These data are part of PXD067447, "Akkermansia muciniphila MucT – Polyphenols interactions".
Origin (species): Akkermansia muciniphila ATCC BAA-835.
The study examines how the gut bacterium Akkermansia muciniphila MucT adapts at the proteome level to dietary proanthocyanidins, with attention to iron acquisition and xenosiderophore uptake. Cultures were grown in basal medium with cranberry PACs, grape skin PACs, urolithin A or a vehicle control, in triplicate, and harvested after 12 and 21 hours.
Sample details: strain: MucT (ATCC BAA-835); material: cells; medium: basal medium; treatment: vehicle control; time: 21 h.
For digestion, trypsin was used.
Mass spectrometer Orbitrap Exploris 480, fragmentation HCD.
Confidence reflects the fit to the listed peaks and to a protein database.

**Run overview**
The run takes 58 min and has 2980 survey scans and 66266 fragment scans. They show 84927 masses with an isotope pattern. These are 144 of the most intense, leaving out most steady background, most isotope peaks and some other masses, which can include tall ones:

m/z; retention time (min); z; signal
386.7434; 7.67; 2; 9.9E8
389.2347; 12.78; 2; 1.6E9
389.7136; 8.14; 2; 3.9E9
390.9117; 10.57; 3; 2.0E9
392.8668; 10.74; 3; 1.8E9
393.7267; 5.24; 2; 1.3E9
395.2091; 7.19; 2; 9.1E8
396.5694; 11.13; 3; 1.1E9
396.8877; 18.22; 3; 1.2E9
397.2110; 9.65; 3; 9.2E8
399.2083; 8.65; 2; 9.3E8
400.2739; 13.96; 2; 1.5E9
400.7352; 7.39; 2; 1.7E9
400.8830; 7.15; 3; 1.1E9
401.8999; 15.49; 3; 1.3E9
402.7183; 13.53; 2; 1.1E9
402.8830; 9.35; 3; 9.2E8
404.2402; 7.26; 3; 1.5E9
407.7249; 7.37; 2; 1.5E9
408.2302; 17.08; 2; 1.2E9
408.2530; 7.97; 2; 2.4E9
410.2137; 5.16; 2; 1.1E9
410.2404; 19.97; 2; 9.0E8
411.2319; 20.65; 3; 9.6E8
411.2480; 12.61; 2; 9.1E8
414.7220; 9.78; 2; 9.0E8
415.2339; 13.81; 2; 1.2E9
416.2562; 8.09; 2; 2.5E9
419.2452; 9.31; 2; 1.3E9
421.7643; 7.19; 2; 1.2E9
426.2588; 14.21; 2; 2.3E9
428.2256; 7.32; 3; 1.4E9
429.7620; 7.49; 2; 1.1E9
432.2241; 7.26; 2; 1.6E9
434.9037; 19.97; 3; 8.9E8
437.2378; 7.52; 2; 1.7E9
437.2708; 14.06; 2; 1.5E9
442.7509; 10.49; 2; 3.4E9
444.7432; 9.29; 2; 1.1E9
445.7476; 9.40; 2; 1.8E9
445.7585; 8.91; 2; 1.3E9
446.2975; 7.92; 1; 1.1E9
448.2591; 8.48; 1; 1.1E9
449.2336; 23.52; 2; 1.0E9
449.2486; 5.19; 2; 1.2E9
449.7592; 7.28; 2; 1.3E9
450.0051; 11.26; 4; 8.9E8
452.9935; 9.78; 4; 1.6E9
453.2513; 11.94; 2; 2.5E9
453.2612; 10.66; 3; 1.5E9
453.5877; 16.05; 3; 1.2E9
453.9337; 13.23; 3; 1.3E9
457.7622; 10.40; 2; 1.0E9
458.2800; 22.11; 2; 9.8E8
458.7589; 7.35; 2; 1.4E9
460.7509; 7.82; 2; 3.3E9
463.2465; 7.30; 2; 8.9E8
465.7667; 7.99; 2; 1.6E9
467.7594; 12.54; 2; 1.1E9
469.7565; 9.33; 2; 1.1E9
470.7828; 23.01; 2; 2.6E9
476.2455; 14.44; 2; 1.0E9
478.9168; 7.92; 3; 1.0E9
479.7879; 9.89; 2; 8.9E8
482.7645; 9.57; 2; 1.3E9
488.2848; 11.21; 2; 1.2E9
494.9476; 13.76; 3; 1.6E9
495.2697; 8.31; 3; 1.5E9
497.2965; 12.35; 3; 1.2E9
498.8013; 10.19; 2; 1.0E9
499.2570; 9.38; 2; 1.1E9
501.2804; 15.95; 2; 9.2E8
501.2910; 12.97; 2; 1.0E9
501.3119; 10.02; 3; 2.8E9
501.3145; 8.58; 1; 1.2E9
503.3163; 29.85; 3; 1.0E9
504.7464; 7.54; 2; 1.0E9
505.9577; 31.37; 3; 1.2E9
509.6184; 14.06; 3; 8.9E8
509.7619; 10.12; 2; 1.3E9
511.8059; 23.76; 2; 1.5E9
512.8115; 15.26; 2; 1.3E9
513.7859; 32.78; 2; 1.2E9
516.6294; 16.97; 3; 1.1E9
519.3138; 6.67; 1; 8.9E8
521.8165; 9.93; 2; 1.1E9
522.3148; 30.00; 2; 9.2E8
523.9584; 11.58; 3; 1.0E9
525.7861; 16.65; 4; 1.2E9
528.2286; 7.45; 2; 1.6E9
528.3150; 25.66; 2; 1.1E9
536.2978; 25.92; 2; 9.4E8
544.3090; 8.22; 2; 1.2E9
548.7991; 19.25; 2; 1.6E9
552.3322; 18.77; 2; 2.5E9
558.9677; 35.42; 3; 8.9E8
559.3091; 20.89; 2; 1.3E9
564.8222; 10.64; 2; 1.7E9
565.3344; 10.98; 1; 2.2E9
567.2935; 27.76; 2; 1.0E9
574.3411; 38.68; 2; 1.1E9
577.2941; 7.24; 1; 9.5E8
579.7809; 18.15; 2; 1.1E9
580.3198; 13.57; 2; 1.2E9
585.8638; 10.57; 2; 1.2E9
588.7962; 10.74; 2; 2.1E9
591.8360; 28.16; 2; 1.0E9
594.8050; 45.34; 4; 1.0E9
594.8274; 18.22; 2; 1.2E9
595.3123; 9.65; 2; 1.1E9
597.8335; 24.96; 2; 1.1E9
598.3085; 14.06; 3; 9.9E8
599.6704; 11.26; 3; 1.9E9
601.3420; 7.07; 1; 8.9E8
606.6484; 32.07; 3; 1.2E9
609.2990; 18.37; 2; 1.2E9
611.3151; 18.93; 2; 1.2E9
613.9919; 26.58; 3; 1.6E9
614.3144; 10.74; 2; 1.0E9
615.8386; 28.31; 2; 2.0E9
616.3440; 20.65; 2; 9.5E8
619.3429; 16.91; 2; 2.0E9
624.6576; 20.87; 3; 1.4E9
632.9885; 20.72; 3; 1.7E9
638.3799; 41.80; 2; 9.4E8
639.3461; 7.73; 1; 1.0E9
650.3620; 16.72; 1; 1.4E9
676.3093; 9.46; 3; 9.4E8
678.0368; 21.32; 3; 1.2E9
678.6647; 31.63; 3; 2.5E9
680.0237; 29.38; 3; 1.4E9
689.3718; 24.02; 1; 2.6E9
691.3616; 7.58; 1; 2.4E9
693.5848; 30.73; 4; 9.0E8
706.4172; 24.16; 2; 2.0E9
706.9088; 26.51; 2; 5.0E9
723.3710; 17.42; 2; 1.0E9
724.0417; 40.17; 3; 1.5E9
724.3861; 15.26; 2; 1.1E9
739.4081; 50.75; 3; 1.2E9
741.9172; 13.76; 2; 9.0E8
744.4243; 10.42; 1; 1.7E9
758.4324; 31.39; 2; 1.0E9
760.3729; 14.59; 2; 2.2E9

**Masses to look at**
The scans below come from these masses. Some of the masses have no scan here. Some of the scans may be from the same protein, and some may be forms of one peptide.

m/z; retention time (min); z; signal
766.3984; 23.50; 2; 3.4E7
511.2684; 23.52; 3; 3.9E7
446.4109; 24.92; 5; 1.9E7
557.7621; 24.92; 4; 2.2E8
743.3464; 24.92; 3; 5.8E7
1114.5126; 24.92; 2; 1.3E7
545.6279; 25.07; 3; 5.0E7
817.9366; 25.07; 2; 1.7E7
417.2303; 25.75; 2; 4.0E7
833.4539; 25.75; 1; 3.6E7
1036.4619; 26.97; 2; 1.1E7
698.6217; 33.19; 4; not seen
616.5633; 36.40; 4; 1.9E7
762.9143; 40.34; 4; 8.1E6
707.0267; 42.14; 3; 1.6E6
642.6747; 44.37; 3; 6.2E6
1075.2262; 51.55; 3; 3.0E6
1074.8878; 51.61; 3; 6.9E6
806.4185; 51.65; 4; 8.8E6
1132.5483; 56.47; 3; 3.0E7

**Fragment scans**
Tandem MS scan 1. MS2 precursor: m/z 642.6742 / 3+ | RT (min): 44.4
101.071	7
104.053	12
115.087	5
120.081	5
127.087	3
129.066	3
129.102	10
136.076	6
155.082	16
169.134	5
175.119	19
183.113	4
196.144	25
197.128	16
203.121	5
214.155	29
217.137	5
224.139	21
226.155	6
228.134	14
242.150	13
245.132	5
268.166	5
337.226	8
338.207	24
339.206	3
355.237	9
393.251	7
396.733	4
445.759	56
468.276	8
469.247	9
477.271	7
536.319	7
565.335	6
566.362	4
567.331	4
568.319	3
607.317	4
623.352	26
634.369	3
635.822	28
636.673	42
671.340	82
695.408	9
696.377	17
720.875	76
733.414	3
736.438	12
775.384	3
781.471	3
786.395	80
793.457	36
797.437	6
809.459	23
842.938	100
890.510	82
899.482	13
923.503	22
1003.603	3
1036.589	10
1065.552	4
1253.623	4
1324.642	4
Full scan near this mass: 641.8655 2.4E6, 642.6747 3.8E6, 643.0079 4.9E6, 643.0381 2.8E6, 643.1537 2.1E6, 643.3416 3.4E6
Candidate: QLLMVAGMERYFQIAR [99%]
Source protein: Aspartate--tRNA(Asp/Asn) ligase (aspS, B2UKU7)
Matched peaks: y14++ = 842.938, y11++ = 671.340, y13++ = 786.395, y12++ = 720.875, prec-H2O+++ = 636.673, a2 = 214.155, y10++ = 635.822, b3-NH3 = 338.207, b2-H2O = 224.139, y1 = 175.119, b7-NH3 = 696.377, y15++ = 899.482, b2 = 242.150, imm M = 104.053, b3 = 355.237, b4-NH3 = 469.247, b3-H2O = 337.226, y7++ = 477.271, a1 = 101.071, imm Y = 136.076, y6 = 797.437, imm F = 120.081, int(LM-CO) = 217.137, int(LM) = 245.132, b5-H2O = 567.331, y10-NH3 = 1253.623, y11-NH3 = 1324.642, y9++ = 607.317, y8-NH3 = 1065.552, y5 = 634.369, int(AG) = 129.066, b13-H2O++ = 775.384, b5-NH3 = 568.319
Looks chimeric with: LNPKLEPMLPGLSTLFR (3+, m/z 642.71): b2 = 228.134, y4 = 536.319, y5 = 623.352, b6 = 695.408, y6 = 736.438, y7 = 793.457, y8 = 890.510, b8 = 923.503, b9 = 1036.589

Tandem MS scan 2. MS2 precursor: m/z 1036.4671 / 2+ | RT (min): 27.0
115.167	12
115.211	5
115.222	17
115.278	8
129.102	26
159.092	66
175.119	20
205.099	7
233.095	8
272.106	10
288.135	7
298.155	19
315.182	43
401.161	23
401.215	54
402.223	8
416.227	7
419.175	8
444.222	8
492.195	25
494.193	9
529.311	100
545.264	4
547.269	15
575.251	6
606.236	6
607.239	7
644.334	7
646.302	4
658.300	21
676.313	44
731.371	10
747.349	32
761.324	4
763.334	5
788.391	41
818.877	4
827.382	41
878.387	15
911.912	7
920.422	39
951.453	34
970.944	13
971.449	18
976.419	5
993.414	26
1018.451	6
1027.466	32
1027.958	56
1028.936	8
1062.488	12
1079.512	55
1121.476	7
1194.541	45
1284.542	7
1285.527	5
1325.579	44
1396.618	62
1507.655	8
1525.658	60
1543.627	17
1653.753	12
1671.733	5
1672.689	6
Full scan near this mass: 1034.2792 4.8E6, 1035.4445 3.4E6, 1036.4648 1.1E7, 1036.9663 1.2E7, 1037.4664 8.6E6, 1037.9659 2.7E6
Candidate: MTWKEAMDQYGSDKPER [99%]
Source protein: Aspartate--tRNA(Asp/Asn) ligase (aspS, B2UKU7)
Matched peaks: y4 = 529.311, imm W = 159.092, y12 = 1396.618, y13 = 1525.658, prec-NH3++ = 1027.958, y9 = 1079.512, y3 = 401.215, y10 = 1194.541, y11 = 1325.579, b5 = 676.313, int(WK) = 315.182, y7 = 788.391, y14++ = 827.382, y15++ = 920.422, y8 = 951.453, b6 = 747.349, prec-H2O++ = 1027.466, b8 = 993.414, b3-H2O = 401.161, b5-H2O = 658.300, y1 = 175.119, y16++ 13C = 971.449, b13 = 1543.627, b4 = 547.269, b7 = 878.387, y16++ = 970.944, y9-NH3 = 1062.488, y14 = 1653.753, y6 = 731.371, b3 = 419.175, int(WKE) = 444.222, b2 = 233.095, y13-H2O = 1507.655, y5 = 644.334, a2 = 205.099, int(TW) = 288.135, b10 = 1284.542, int(TWK) = 416.227, y15-NH3++ = 911.912, b9 = 1121.476, y13++ = 763.334

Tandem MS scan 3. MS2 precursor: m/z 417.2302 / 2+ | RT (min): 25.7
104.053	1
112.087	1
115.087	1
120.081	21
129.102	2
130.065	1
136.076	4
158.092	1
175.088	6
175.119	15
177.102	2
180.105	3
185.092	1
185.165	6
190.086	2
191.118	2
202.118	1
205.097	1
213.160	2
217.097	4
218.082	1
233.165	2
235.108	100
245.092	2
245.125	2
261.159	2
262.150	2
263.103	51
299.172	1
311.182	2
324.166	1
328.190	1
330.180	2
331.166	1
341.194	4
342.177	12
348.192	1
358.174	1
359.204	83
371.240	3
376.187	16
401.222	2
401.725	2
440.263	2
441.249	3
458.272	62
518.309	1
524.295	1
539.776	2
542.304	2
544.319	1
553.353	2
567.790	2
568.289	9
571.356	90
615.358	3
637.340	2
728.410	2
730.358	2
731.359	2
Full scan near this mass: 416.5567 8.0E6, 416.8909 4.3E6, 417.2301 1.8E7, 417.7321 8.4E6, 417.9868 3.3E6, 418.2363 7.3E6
Candidate: DFLVPSR [99%]
Source protein: Aspartate--tRNA(Asp/Asn) ligase (aspS, B2UKU7)
Matched peaks: a2 = 235.108, y5 = 571.356, y3 = 359.204, y4 = 458.272, b2 = 263.103, imm F = 120.081, b3 = 376.187, y1 = 175.119, y3-NH3 = 342.177, int(LV-CO) = 185.165, y3-H2O = 341.194, y4-NH3 = 441.249, int(LV) = 213.160, int(FL-CO) = 233.165, int(FL) = 261.159, y2 = 262.150, b2-H2O = 245.092, y2-NH3 = 245.125, y4-H2O = 440.263, int(PS) = 185.092, b3-H2O = 358.174, imm R-NH3 = 112.087, y1-NH3 = 158.092, a3 = 348.192

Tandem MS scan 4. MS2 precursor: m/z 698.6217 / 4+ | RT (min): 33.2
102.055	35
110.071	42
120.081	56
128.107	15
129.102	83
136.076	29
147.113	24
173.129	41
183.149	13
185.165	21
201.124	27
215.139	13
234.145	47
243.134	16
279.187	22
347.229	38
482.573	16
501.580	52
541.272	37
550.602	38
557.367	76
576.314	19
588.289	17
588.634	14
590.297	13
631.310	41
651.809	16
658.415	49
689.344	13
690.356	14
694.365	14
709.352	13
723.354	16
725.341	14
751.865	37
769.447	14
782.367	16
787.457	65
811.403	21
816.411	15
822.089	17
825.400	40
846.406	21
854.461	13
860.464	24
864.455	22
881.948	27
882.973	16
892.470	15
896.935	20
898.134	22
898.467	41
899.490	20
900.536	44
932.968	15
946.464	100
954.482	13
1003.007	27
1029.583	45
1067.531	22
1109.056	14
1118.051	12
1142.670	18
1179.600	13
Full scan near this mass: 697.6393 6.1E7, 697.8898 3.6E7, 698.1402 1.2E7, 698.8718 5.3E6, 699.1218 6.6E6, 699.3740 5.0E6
Candidate: VTKSTRDYLDEHGFLEIETPILSK [99%]
Source protein: Aspartate--tRNA(Asp/Asn) ligase (aspS, B2UKU7)
Matched peaks: b16++ = 946.464, y1-H2O = 129.102, y5 = 557.367, y7 = 787.457, imm F = 120.081, b13+++ = 501.580, y6 = 658.415, y2 = 234.145, y9 = 1029.583, y8 = 900.536, imm H = 110.071, b16+++ = 631.310, a2 = 173.129, y23+++ 13C = 898.467, b14++ = 825.400, y3 = 347.229, b14+++ = 550.602, b13++ = 751.865, imm E = 102.055, imm Y = 136.076, b17++ = 1003.007, b2 = 201.124, b15++ = 881.948, y1 = 147.113, b18++ = 1067.531, y23+++ = 898.134, y15++ = 864.455, y5++ = 279.187, y10 = 1142.670, b12++ = 723.354, int(LE) = 243.134, b12+++ = 482.573, y7-H2O = 769.447, prec-NH3++++ = 694.365, b19-H2O++ = 1109.056, b10 = 1179.600, int(LE-CO) = 215.139, b19++ = 1118.051

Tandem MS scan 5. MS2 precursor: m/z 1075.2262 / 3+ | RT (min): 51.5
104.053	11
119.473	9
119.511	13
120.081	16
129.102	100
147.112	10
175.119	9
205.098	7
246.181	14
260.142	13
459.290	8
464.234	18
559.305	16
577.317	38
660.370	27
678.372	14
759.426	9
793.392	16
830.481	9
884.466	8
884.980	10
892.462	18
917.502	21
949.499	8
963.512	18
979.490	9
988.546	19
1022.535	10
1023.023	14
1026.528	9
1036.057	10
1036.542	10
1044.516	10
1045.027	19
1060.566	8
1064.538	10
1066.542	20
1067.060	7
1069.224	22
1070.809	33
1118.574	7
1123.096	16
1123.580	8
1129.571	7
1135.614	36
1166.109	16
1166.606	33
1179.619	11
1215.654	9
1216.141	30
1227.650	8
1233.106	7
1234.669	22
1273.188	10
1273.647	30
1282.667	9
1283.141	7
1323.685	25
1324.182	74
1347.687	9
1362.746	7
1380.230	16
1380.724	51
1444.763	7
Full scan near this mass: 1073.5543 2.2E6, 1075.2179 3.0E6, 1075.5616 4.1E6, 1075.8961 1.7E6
Candidate: FGMKLTDVSSIFEN[+0.9840]SGFKVFASAVSNGGVVK [80%]
Source protein: Aspartate--tRNA(Asp/Asn) ligase (aspS, B2UKU7), if the peptide is right
Matched peaks: y1-H2O = 129.102, y26++ = 1324.182, y27++ = 1380.724, b5 = 577.317, y12 = 1135.614, y23++ = 1166.606, y24++ = 1216.141, y25++ = 1273.647, y7 = 660.370, prec-H2O+++ = 1069.224, y13 = 1234.669, y10 = 917.502, b10 = 1066.542, y11 = 988.546, b19++ = 1045.027, y28+++ = 963.512, b4 = 464.234, b8 = 892.462, y22++ = 1123.096, imm F = 120.081, b5-H2O = 559.305, b7 = 793.392, b6 = 678.372, y20++ = 1023.023, y2 = 246.181, int(MK) = 260.142, b11 = 1179.619, imm M = 104.053, y18++ = 884.980, y1 = 147.112, y9 = 830.481, y8 = 759.426, b9 = 979.490, y5 = 459.290, y19++ = 949.499, b20++ = 1118.574, b2 = 205.098, b23++ = 1233.106, y28++ = 1444.763

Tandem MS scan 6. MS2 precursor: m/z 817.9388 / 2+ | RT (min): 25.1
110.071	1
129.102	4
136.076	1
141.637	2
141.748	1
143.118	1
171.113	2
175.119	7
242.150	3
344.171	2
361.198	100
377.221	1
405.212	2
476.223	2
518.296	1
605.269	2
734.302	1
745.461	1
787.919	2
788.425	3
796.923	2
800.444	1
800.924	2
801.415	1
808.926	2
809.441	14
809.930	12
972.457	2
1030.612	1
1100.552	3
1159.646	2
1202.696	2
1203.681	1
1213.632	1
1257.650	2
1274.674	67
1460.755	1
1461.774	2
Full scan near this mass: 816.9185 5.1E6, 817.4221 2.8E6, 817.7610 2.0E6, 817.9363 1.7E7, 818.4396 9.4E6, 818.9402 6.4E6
Candidate: GLAYIKVREEDWR [99%]
Source protein: Aspartate--tRNA(Asp/Asn) ligase (aspS, B2UKU7)
Matched peaks: y2 = 361.198, b11 = 1274.674, y1 = 175.119, b3 = 242.150, y8-NH3 = 1100.552, y3 = 476.223, b11-NH3 = 1257.650, prec-H2O++ = 808.926, b4 = 405.212, y2-NH3 = 344.171, b10 = 1159.646, b2 = 171.113, y7-NH3 = 972.457, y4 = 605.269, imm Y = 136.076, b12 = 1460.755, y9-NH3 = 1213.632, a2 = 143.118, a4 = 377.221, b9 = 1030.612, b7 = 745.461, b5 = 518.296

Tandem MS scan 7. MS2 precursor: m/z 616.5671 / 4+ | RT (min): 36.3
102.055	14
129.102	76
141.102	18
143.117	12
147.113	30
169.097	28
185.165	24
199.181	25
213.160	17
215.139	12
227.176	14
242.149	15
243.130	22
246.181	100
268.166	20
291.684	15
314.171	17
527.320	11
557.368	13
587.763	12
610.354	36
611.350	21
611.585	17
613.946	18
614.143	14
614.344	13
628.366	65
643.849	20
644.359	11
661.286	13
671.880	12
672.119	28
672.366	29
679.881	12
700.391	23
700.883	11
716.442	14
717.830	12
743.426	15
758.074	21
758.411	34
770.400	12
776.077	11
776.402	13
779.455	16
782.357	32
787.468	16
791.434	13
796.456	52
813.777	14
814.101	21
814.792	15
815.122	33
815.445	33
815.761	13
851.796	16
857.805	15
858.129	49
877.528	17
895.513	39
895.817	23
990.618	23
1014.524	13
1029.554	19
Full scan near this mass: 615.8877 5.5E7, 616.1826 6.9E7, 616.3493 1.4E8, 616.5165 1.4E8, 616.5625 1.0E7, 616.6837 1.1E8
Against scan 4, this peptide measures about 328.22 Da lighter. Shared peaks include scan 4's y1, y5 and y7. Shifted by that mass, divided by the ion's charge: scan 4's b13++ to 587.763 (b10++ here), b14++ to 661.286 (b11++ here), b15++ to 717.830 (b12++ here), b16++ to 782.357 (b13++ here).
Candidate: STRDYLDEHGFLEIETPILSK [90%]
Source protein: Aspartate--tRNA(Asp/Asn) ligase (aspS, B2UKU7)
Matched peaks: y1-H2O = 129.102, b13++ = 782.357, y1 = 147.113, y7 = 787.468, imm E = 102.055, b11++ = 661.286, y5 = 557.368, b12++ = 717.830, b10++ = 587.763

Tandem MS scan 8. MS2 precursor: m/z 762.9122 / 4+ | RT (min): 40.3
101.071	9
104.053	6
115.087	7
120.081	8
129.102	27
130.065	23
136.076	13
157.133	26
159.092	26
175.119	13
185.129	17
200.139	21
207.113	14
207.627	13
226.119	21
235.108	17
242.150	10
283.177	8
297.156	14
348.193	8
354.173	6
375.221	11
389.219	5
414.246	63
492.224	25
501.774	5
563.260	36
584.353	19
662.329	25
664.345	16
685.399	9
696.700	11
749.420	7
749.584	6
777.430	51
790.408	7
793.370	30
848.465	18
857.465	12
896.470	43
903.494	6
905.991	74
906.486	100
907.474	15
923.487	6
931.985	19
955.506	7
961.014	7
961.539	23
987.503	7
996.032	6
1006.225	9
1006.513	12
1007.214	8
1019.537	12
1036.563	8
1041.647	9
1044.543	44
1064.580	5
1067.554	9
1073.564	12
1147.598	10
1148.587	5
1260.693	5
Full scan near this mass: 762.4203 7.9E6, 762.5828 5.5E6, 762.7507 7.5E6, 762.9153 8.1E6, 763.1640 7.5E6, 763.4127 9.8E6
Candidate: LAPGKFYALPQAPQQYKQLLMVAGMER [99%]
Source protein: Aspartate--tRNA(Asp/Asn) ligase (aspS, B2UKU7)
Matched peaks: b7 = 777.430, y18++ = 1044.543, y15++ = 896.470, y5 = 563.260, y7 = 793.370, a2 = 157.133, y4 = 492.224, y6 = 662.329, int(PQ) = 226.119, y16++ = 931.985, b8 = 848.465, b2 = 185.129, int(YA) = 235.108, y17+++ = 664.345, int(PQA) = 297.156, int(YA-CO) = 207.113, imm Y = 136.076, y1 = 175.119, y9 = 1019.537, y18+++ = 696.700, y10 = 1147.598, int(QL) = 242.150, imm Q = 101.071, imm F = 120.081, int(PGK) = 283.177, int(YAL) = 348.193, y25+++ = 955.506, y17-NH3++ = 987.503, imm M = 104.053, b7++ = 389.219

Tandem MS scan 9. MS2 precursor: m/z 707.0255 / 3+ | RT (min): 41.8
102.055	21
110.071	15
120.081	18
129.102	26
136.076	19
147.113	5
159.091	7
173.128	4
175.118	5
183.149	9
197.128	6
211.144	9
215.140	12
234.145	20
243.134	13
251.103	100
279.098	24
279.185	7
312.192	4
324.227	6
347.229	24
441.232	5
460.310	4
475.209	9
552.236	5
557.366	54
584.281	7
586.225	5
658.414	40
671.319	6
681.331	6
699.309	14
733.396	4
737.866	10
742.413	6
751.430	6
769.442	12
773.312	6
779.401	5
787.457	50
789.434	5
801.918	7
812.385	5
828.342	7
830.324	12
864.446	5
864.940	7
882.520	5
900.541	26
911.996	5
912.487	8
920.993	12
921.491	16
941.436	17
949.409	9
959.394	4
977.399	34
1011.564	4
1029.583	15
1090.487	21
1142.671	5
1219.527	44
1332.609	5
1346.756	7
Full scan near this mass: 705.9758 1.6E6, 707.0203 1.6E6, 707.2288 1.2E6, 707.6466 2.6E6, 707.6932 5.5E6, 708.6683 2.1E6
Compared with scan 7, the neutral mass is about 344.18 Da lighter. Shared peaks include that scan's y1, y5 and y7.
Candidate: DYLDEHGFLEIETPILSK [99%]
Source protein: Aspartate--tRNA(Asp/Asn) ligase (aspS, B2UKU7)
Matched peaks: a2 = 251.103, y5 = 557.366, y7 = 787.457, b10 = 1219.527, y6 = 658.414, b8 = 977.399, y8 = 900.541, y1-H2O = 129.102, b2 = 279.098, y3 = 347.229, b9 = 1090.487, imm E = 102.055, y2 = 234.145, imm Y = 136.076, imm F = 120.081, y16++ 13C = 921.491, y9 = 1029.583, imm H = 110.071, int(LE) = 243.134, y16++ = 920.993, y7-H2O = 769.442, int(LE-CO) = 215.140, b7 = 830.324, int(PI-CO) = 183.149, int(PI) = 211.144, a8 = 949.409, y15++ 13C = 864.940, y5++ = 279.185, y12 = 1346.756, int(PIL) = 324.227, b6 = 773.312, y13++ = 742.413, y10 = 1142.671, y1 = 147.113, y15++ = 864.446, int(IETP) = 441.232, b11 = 1332.609, b8-H2O = 959.394, y9-H2O = 1011.564, y4 = 460.310, int(TPI) = 312.192

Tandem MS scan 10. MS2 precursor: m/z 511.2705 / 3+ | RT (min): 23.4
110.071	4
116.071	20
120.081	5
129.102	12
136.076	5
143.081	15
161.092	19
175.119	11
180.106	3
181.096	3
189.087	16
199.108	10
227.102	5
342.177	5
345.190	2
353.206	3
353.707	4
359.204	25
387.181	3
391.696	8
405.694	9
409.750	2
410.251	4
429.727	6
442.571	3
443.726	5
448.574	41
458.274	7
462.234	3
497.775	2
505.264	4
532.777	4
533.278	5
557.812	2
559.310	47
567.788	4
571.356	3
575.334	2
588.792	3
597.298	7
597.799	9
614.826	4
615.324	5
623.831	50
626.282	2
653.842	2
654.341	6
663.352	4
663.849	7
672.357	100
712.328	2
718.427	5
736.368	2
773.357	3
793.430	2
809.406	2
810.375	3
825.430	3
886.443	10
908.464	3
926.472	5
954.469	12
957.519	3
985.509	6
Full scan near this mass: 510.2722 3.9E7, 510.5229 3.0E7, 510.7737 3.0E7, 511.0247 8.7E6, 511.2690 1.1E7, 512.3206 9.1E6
Compared with scan 3, this peptide measures about 698.34 Da heavier. Recurring here: that scan's y1, y3, y4 and y5.
Candidate: STPEGARDFLVPSR [99%]
Source protein: Aspartate--tRNA(Asp/Asn) ligase (aspS, B2UKU7)
Matched peaks: y12++ = 672.357, y11++ = 623.831, y10++ = 559.310, y12+++ = 448.574, y3 = 359.204, a2 = 161.092, b2 = 189.087, y1 = 175.119, int(TP) = 199.108, y12-NH3++ = 663.849, y4 = 458.274, int(PE) = 227.102, y3-NH3 = 342.177, imm F = 120.081, y6 = 718.427, y11-H2O++ 13C = 615.324, y12-H2O++ = 663.352, prec-H2O+++ = 505.264, y11-H2O++ = 614.826, y5 = 571.356, int(TP-H2O) = 181.096, y3++ = 180.106

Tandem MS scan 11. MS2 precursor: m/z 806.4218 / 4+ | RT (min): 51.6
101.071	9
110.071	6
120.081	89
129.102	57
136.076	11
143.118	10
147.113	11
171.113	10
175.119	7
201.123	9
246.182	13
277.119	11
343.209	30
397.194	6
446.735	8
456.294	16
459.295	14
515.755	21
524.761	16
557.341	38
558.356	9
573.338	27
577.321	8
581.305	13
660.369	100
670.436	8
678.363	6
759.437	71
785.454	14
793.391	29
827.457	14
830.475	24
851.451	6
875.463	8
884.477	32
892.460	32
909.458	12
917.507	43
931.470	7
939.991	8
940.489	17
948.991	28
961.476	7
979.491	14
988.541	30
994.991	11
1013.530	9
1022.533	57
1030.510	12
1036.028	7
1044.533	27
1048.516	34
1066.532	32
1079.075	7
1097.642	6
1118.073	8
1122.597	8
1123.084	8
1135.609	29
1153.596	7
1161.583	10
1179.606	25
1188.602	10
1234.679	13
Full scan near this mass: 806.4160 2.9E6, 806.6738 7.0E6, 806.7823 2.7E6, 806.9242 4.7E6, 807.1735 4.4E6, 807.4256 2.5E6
Candidate: FGMKLTDVSSIFENSGFKVFASAVSNGGVVK [99%]
Source protein: Aspartate--tRNA(Asp/Asn) ligase (aspS, B2UKU7)
Matched peaks: y7 = 660.369, imm F = 120.081, y8 = 759.437, y1-H2O = 129.102, y20++ = 1022.533, y10 = 917.507, b10-H2O = 1048.516, b8 = 892.460, b10 = 1066.532, y18++ = 884.477, y11 = 988.541, b7 = 793.391, y12 = 1135.609, y19++ = 948.991, b19++ = 1044.533, y6 = 573.338, b11 = 1179.606, y9 = 830.475, y19-NH3++ = 940.489, b10-H2O++ = 524.761, b9 = 979.491, y5 = 459.295, y17++ = 827.457, y13 = 1234.679, y2 = 246.182, b11-H2O++ = 581.305, int(FE) = 277.119, b18++ = 994.991, y1 = 147.113, b11-H2O = 1161.583, int(AV-CO) = 143.118, b22-NH3++ = 1188.602, int(AV) = 171.113, int(SI) = 201.123, y20-H2O++ = 1013.530, b8++ = 446.735, y19-H2O++ = 939.991, b5 = 577.321, y22++ = 1122.597, b20++ = 1118.073, y18-H2O++ = 875.463, b19-NH3++ = 1036.028, b9-H2O = 961.476, y21++ = 1079.075, b21++ = 1153.596, b7++ = 397.194, b6 = 678.363

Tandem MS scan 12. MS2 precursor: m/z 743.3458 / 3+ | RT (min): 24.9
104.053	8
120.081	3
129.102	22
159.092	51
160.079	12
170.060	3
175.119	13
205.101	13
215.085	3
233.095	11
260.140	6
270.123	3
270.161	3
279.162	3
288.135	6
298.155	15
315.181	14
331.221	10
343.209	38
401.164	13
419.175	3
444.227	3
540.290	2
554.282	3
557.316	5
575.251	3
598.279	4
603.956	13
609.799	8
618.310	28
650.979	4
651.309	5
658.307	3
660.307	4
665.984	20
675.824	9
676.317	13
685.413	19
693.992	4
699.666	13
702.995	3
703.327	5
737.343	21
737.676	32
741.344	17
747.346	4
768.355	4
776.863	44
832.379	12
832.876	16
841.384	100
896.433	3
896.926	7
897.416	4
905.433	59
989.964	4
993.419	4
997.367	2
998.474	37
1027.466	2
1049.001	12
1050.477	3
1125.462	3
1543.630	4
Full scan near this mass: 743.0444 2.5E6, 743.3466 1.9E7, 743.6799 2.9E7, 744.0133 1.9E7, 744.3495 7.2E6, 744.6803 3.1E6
Relative to scan 2, the neutral mass is about 156.10 Da heavier. Shared peaks include that scan's b2, b3, b5, b6, b8, b13 and y1. Shifted by that mass, divided by the ion's charge: that scan's y3 to 557.316 (y4 here), y4 to 685.413 (y5 here), y13++ to 841.384 (y14++ here), y14++ to 905.433 (y15++ here), y15++ to 998.474 (y16++ here).
Candidate: MTWKEAMDQYGSDKPERR [99%]
Source protein: Aspartate--tRNA(Asp/Asn) ligase (aspS, B2UKU7)
Matched peaks: y14++ = 841.384, y15++ = 905.433, imm W = 159.092, y13++ = 776.863, y5++ = 343.209, y16++ = 998.474, prec-NH3+++ = 737.676, y10++ = 618.310, prec-H2O+++ = 737.343, y16+++ = 665.984, y5 = 685.413, y12++ = 741.344, y14-NH3++ = 832.876, int(WK) = 315.181, b3-H2O = 401.164, b5 = 676.317, y17+++ = 699.666, y1 = 175.119, y15+++ = 603.956, a2 = 205.101, y14-H2O++ = 832.379, y17++ = 1049.001, b2 = 233.095, y2 = 331.221, y11++ = 675.824, imm M = 104.053, y10-NH3++ = 609.799, y15-NH3++ = 896.926, int(TW) = 288.135, int(TW-CO) = 260.140, y4 = 557.316, b8 = 993.419, y16-NH3++ = 989.964, y13-NH3++ = 768.355, b13 = 1543.630, b6 = 747.346, y9++ = 554.282, b5-H2O = 658.307, b2-H2O = 215.085, int(WKE) = 444.227, b3 = 419.175, int(TW-H2O) = 270.123, y4++ = 279.162, y15-H2O++ = 896.433, y4-NH3 = 540.290, b17++ = 1027.466

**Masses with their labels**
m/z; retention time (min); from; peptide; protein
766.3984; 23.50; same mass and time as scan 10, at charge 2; STPEGARDFLVPSR; aspS
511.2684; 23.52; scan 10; STPEGARDFLVPSR; aspS
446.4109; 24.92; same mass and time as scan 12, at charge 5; MTWKEAMDQYGSDKPERR; aspS
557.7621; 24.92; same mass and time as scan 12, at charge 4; MTWKEAMDQYGSDKPERR; aspS
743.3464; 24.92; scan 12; MTWKEAMDQYGSDKPERR; aspS
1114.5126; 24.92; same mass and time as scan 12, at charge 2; MTWKEAMDQYGSDKPERR; aspS
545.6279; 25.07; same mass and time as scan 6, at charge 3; GLAYIKVREEDWR; aspS
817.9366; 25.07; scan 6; GLAYIKVREEDWR; aspS
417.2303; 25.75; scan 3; DFLVPSR; aspS
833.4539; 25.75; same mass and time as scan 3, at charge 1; DFLVPSR; aspS
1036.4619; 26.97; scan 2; MTWKEAMDQYGSDKPER; aspS
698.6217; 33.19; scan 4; VTKSTRDYLDEHGFLEIETPILSK; aspS
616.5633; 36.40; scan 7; STRDYLDEHGFLEIETPILSK; aspS
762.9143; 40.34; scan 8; LAPGKFYALPQAPQQYKQLLMVAGMER; aspS
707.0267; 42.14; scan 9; DYLDEHGFLEIETPILSK; aspS
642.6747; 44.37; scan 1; QLLMVAGMERYFQIAR; aspS
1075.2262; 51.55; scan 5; FGMKLTDVSSIFEN[+0.9840]SGFKVFASAVSNGGVVK (uncertain); aspS, if the peptide is right
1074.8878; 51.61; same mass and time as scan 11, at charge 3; FGMKLTDVSSIFENSGFKVFASAVSNGGVVK; aspS
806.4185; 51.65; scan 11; FGMKLTDVSSIFENSGFKVFASAVSNGGVVK; aspS
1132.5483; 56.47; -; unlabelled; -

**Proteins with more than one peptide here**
- Scans 1, 2, 3, 4, 6, 7, 8, 9, 10, 11 and 12: 11 peptides of Aspartate--tRNA(Asp/Asn) ligase (aspS, B2UKU7). These scans cover residues 153-223, 280-328 and 357-369 of its 597 residues. Scan 5 may belong here too.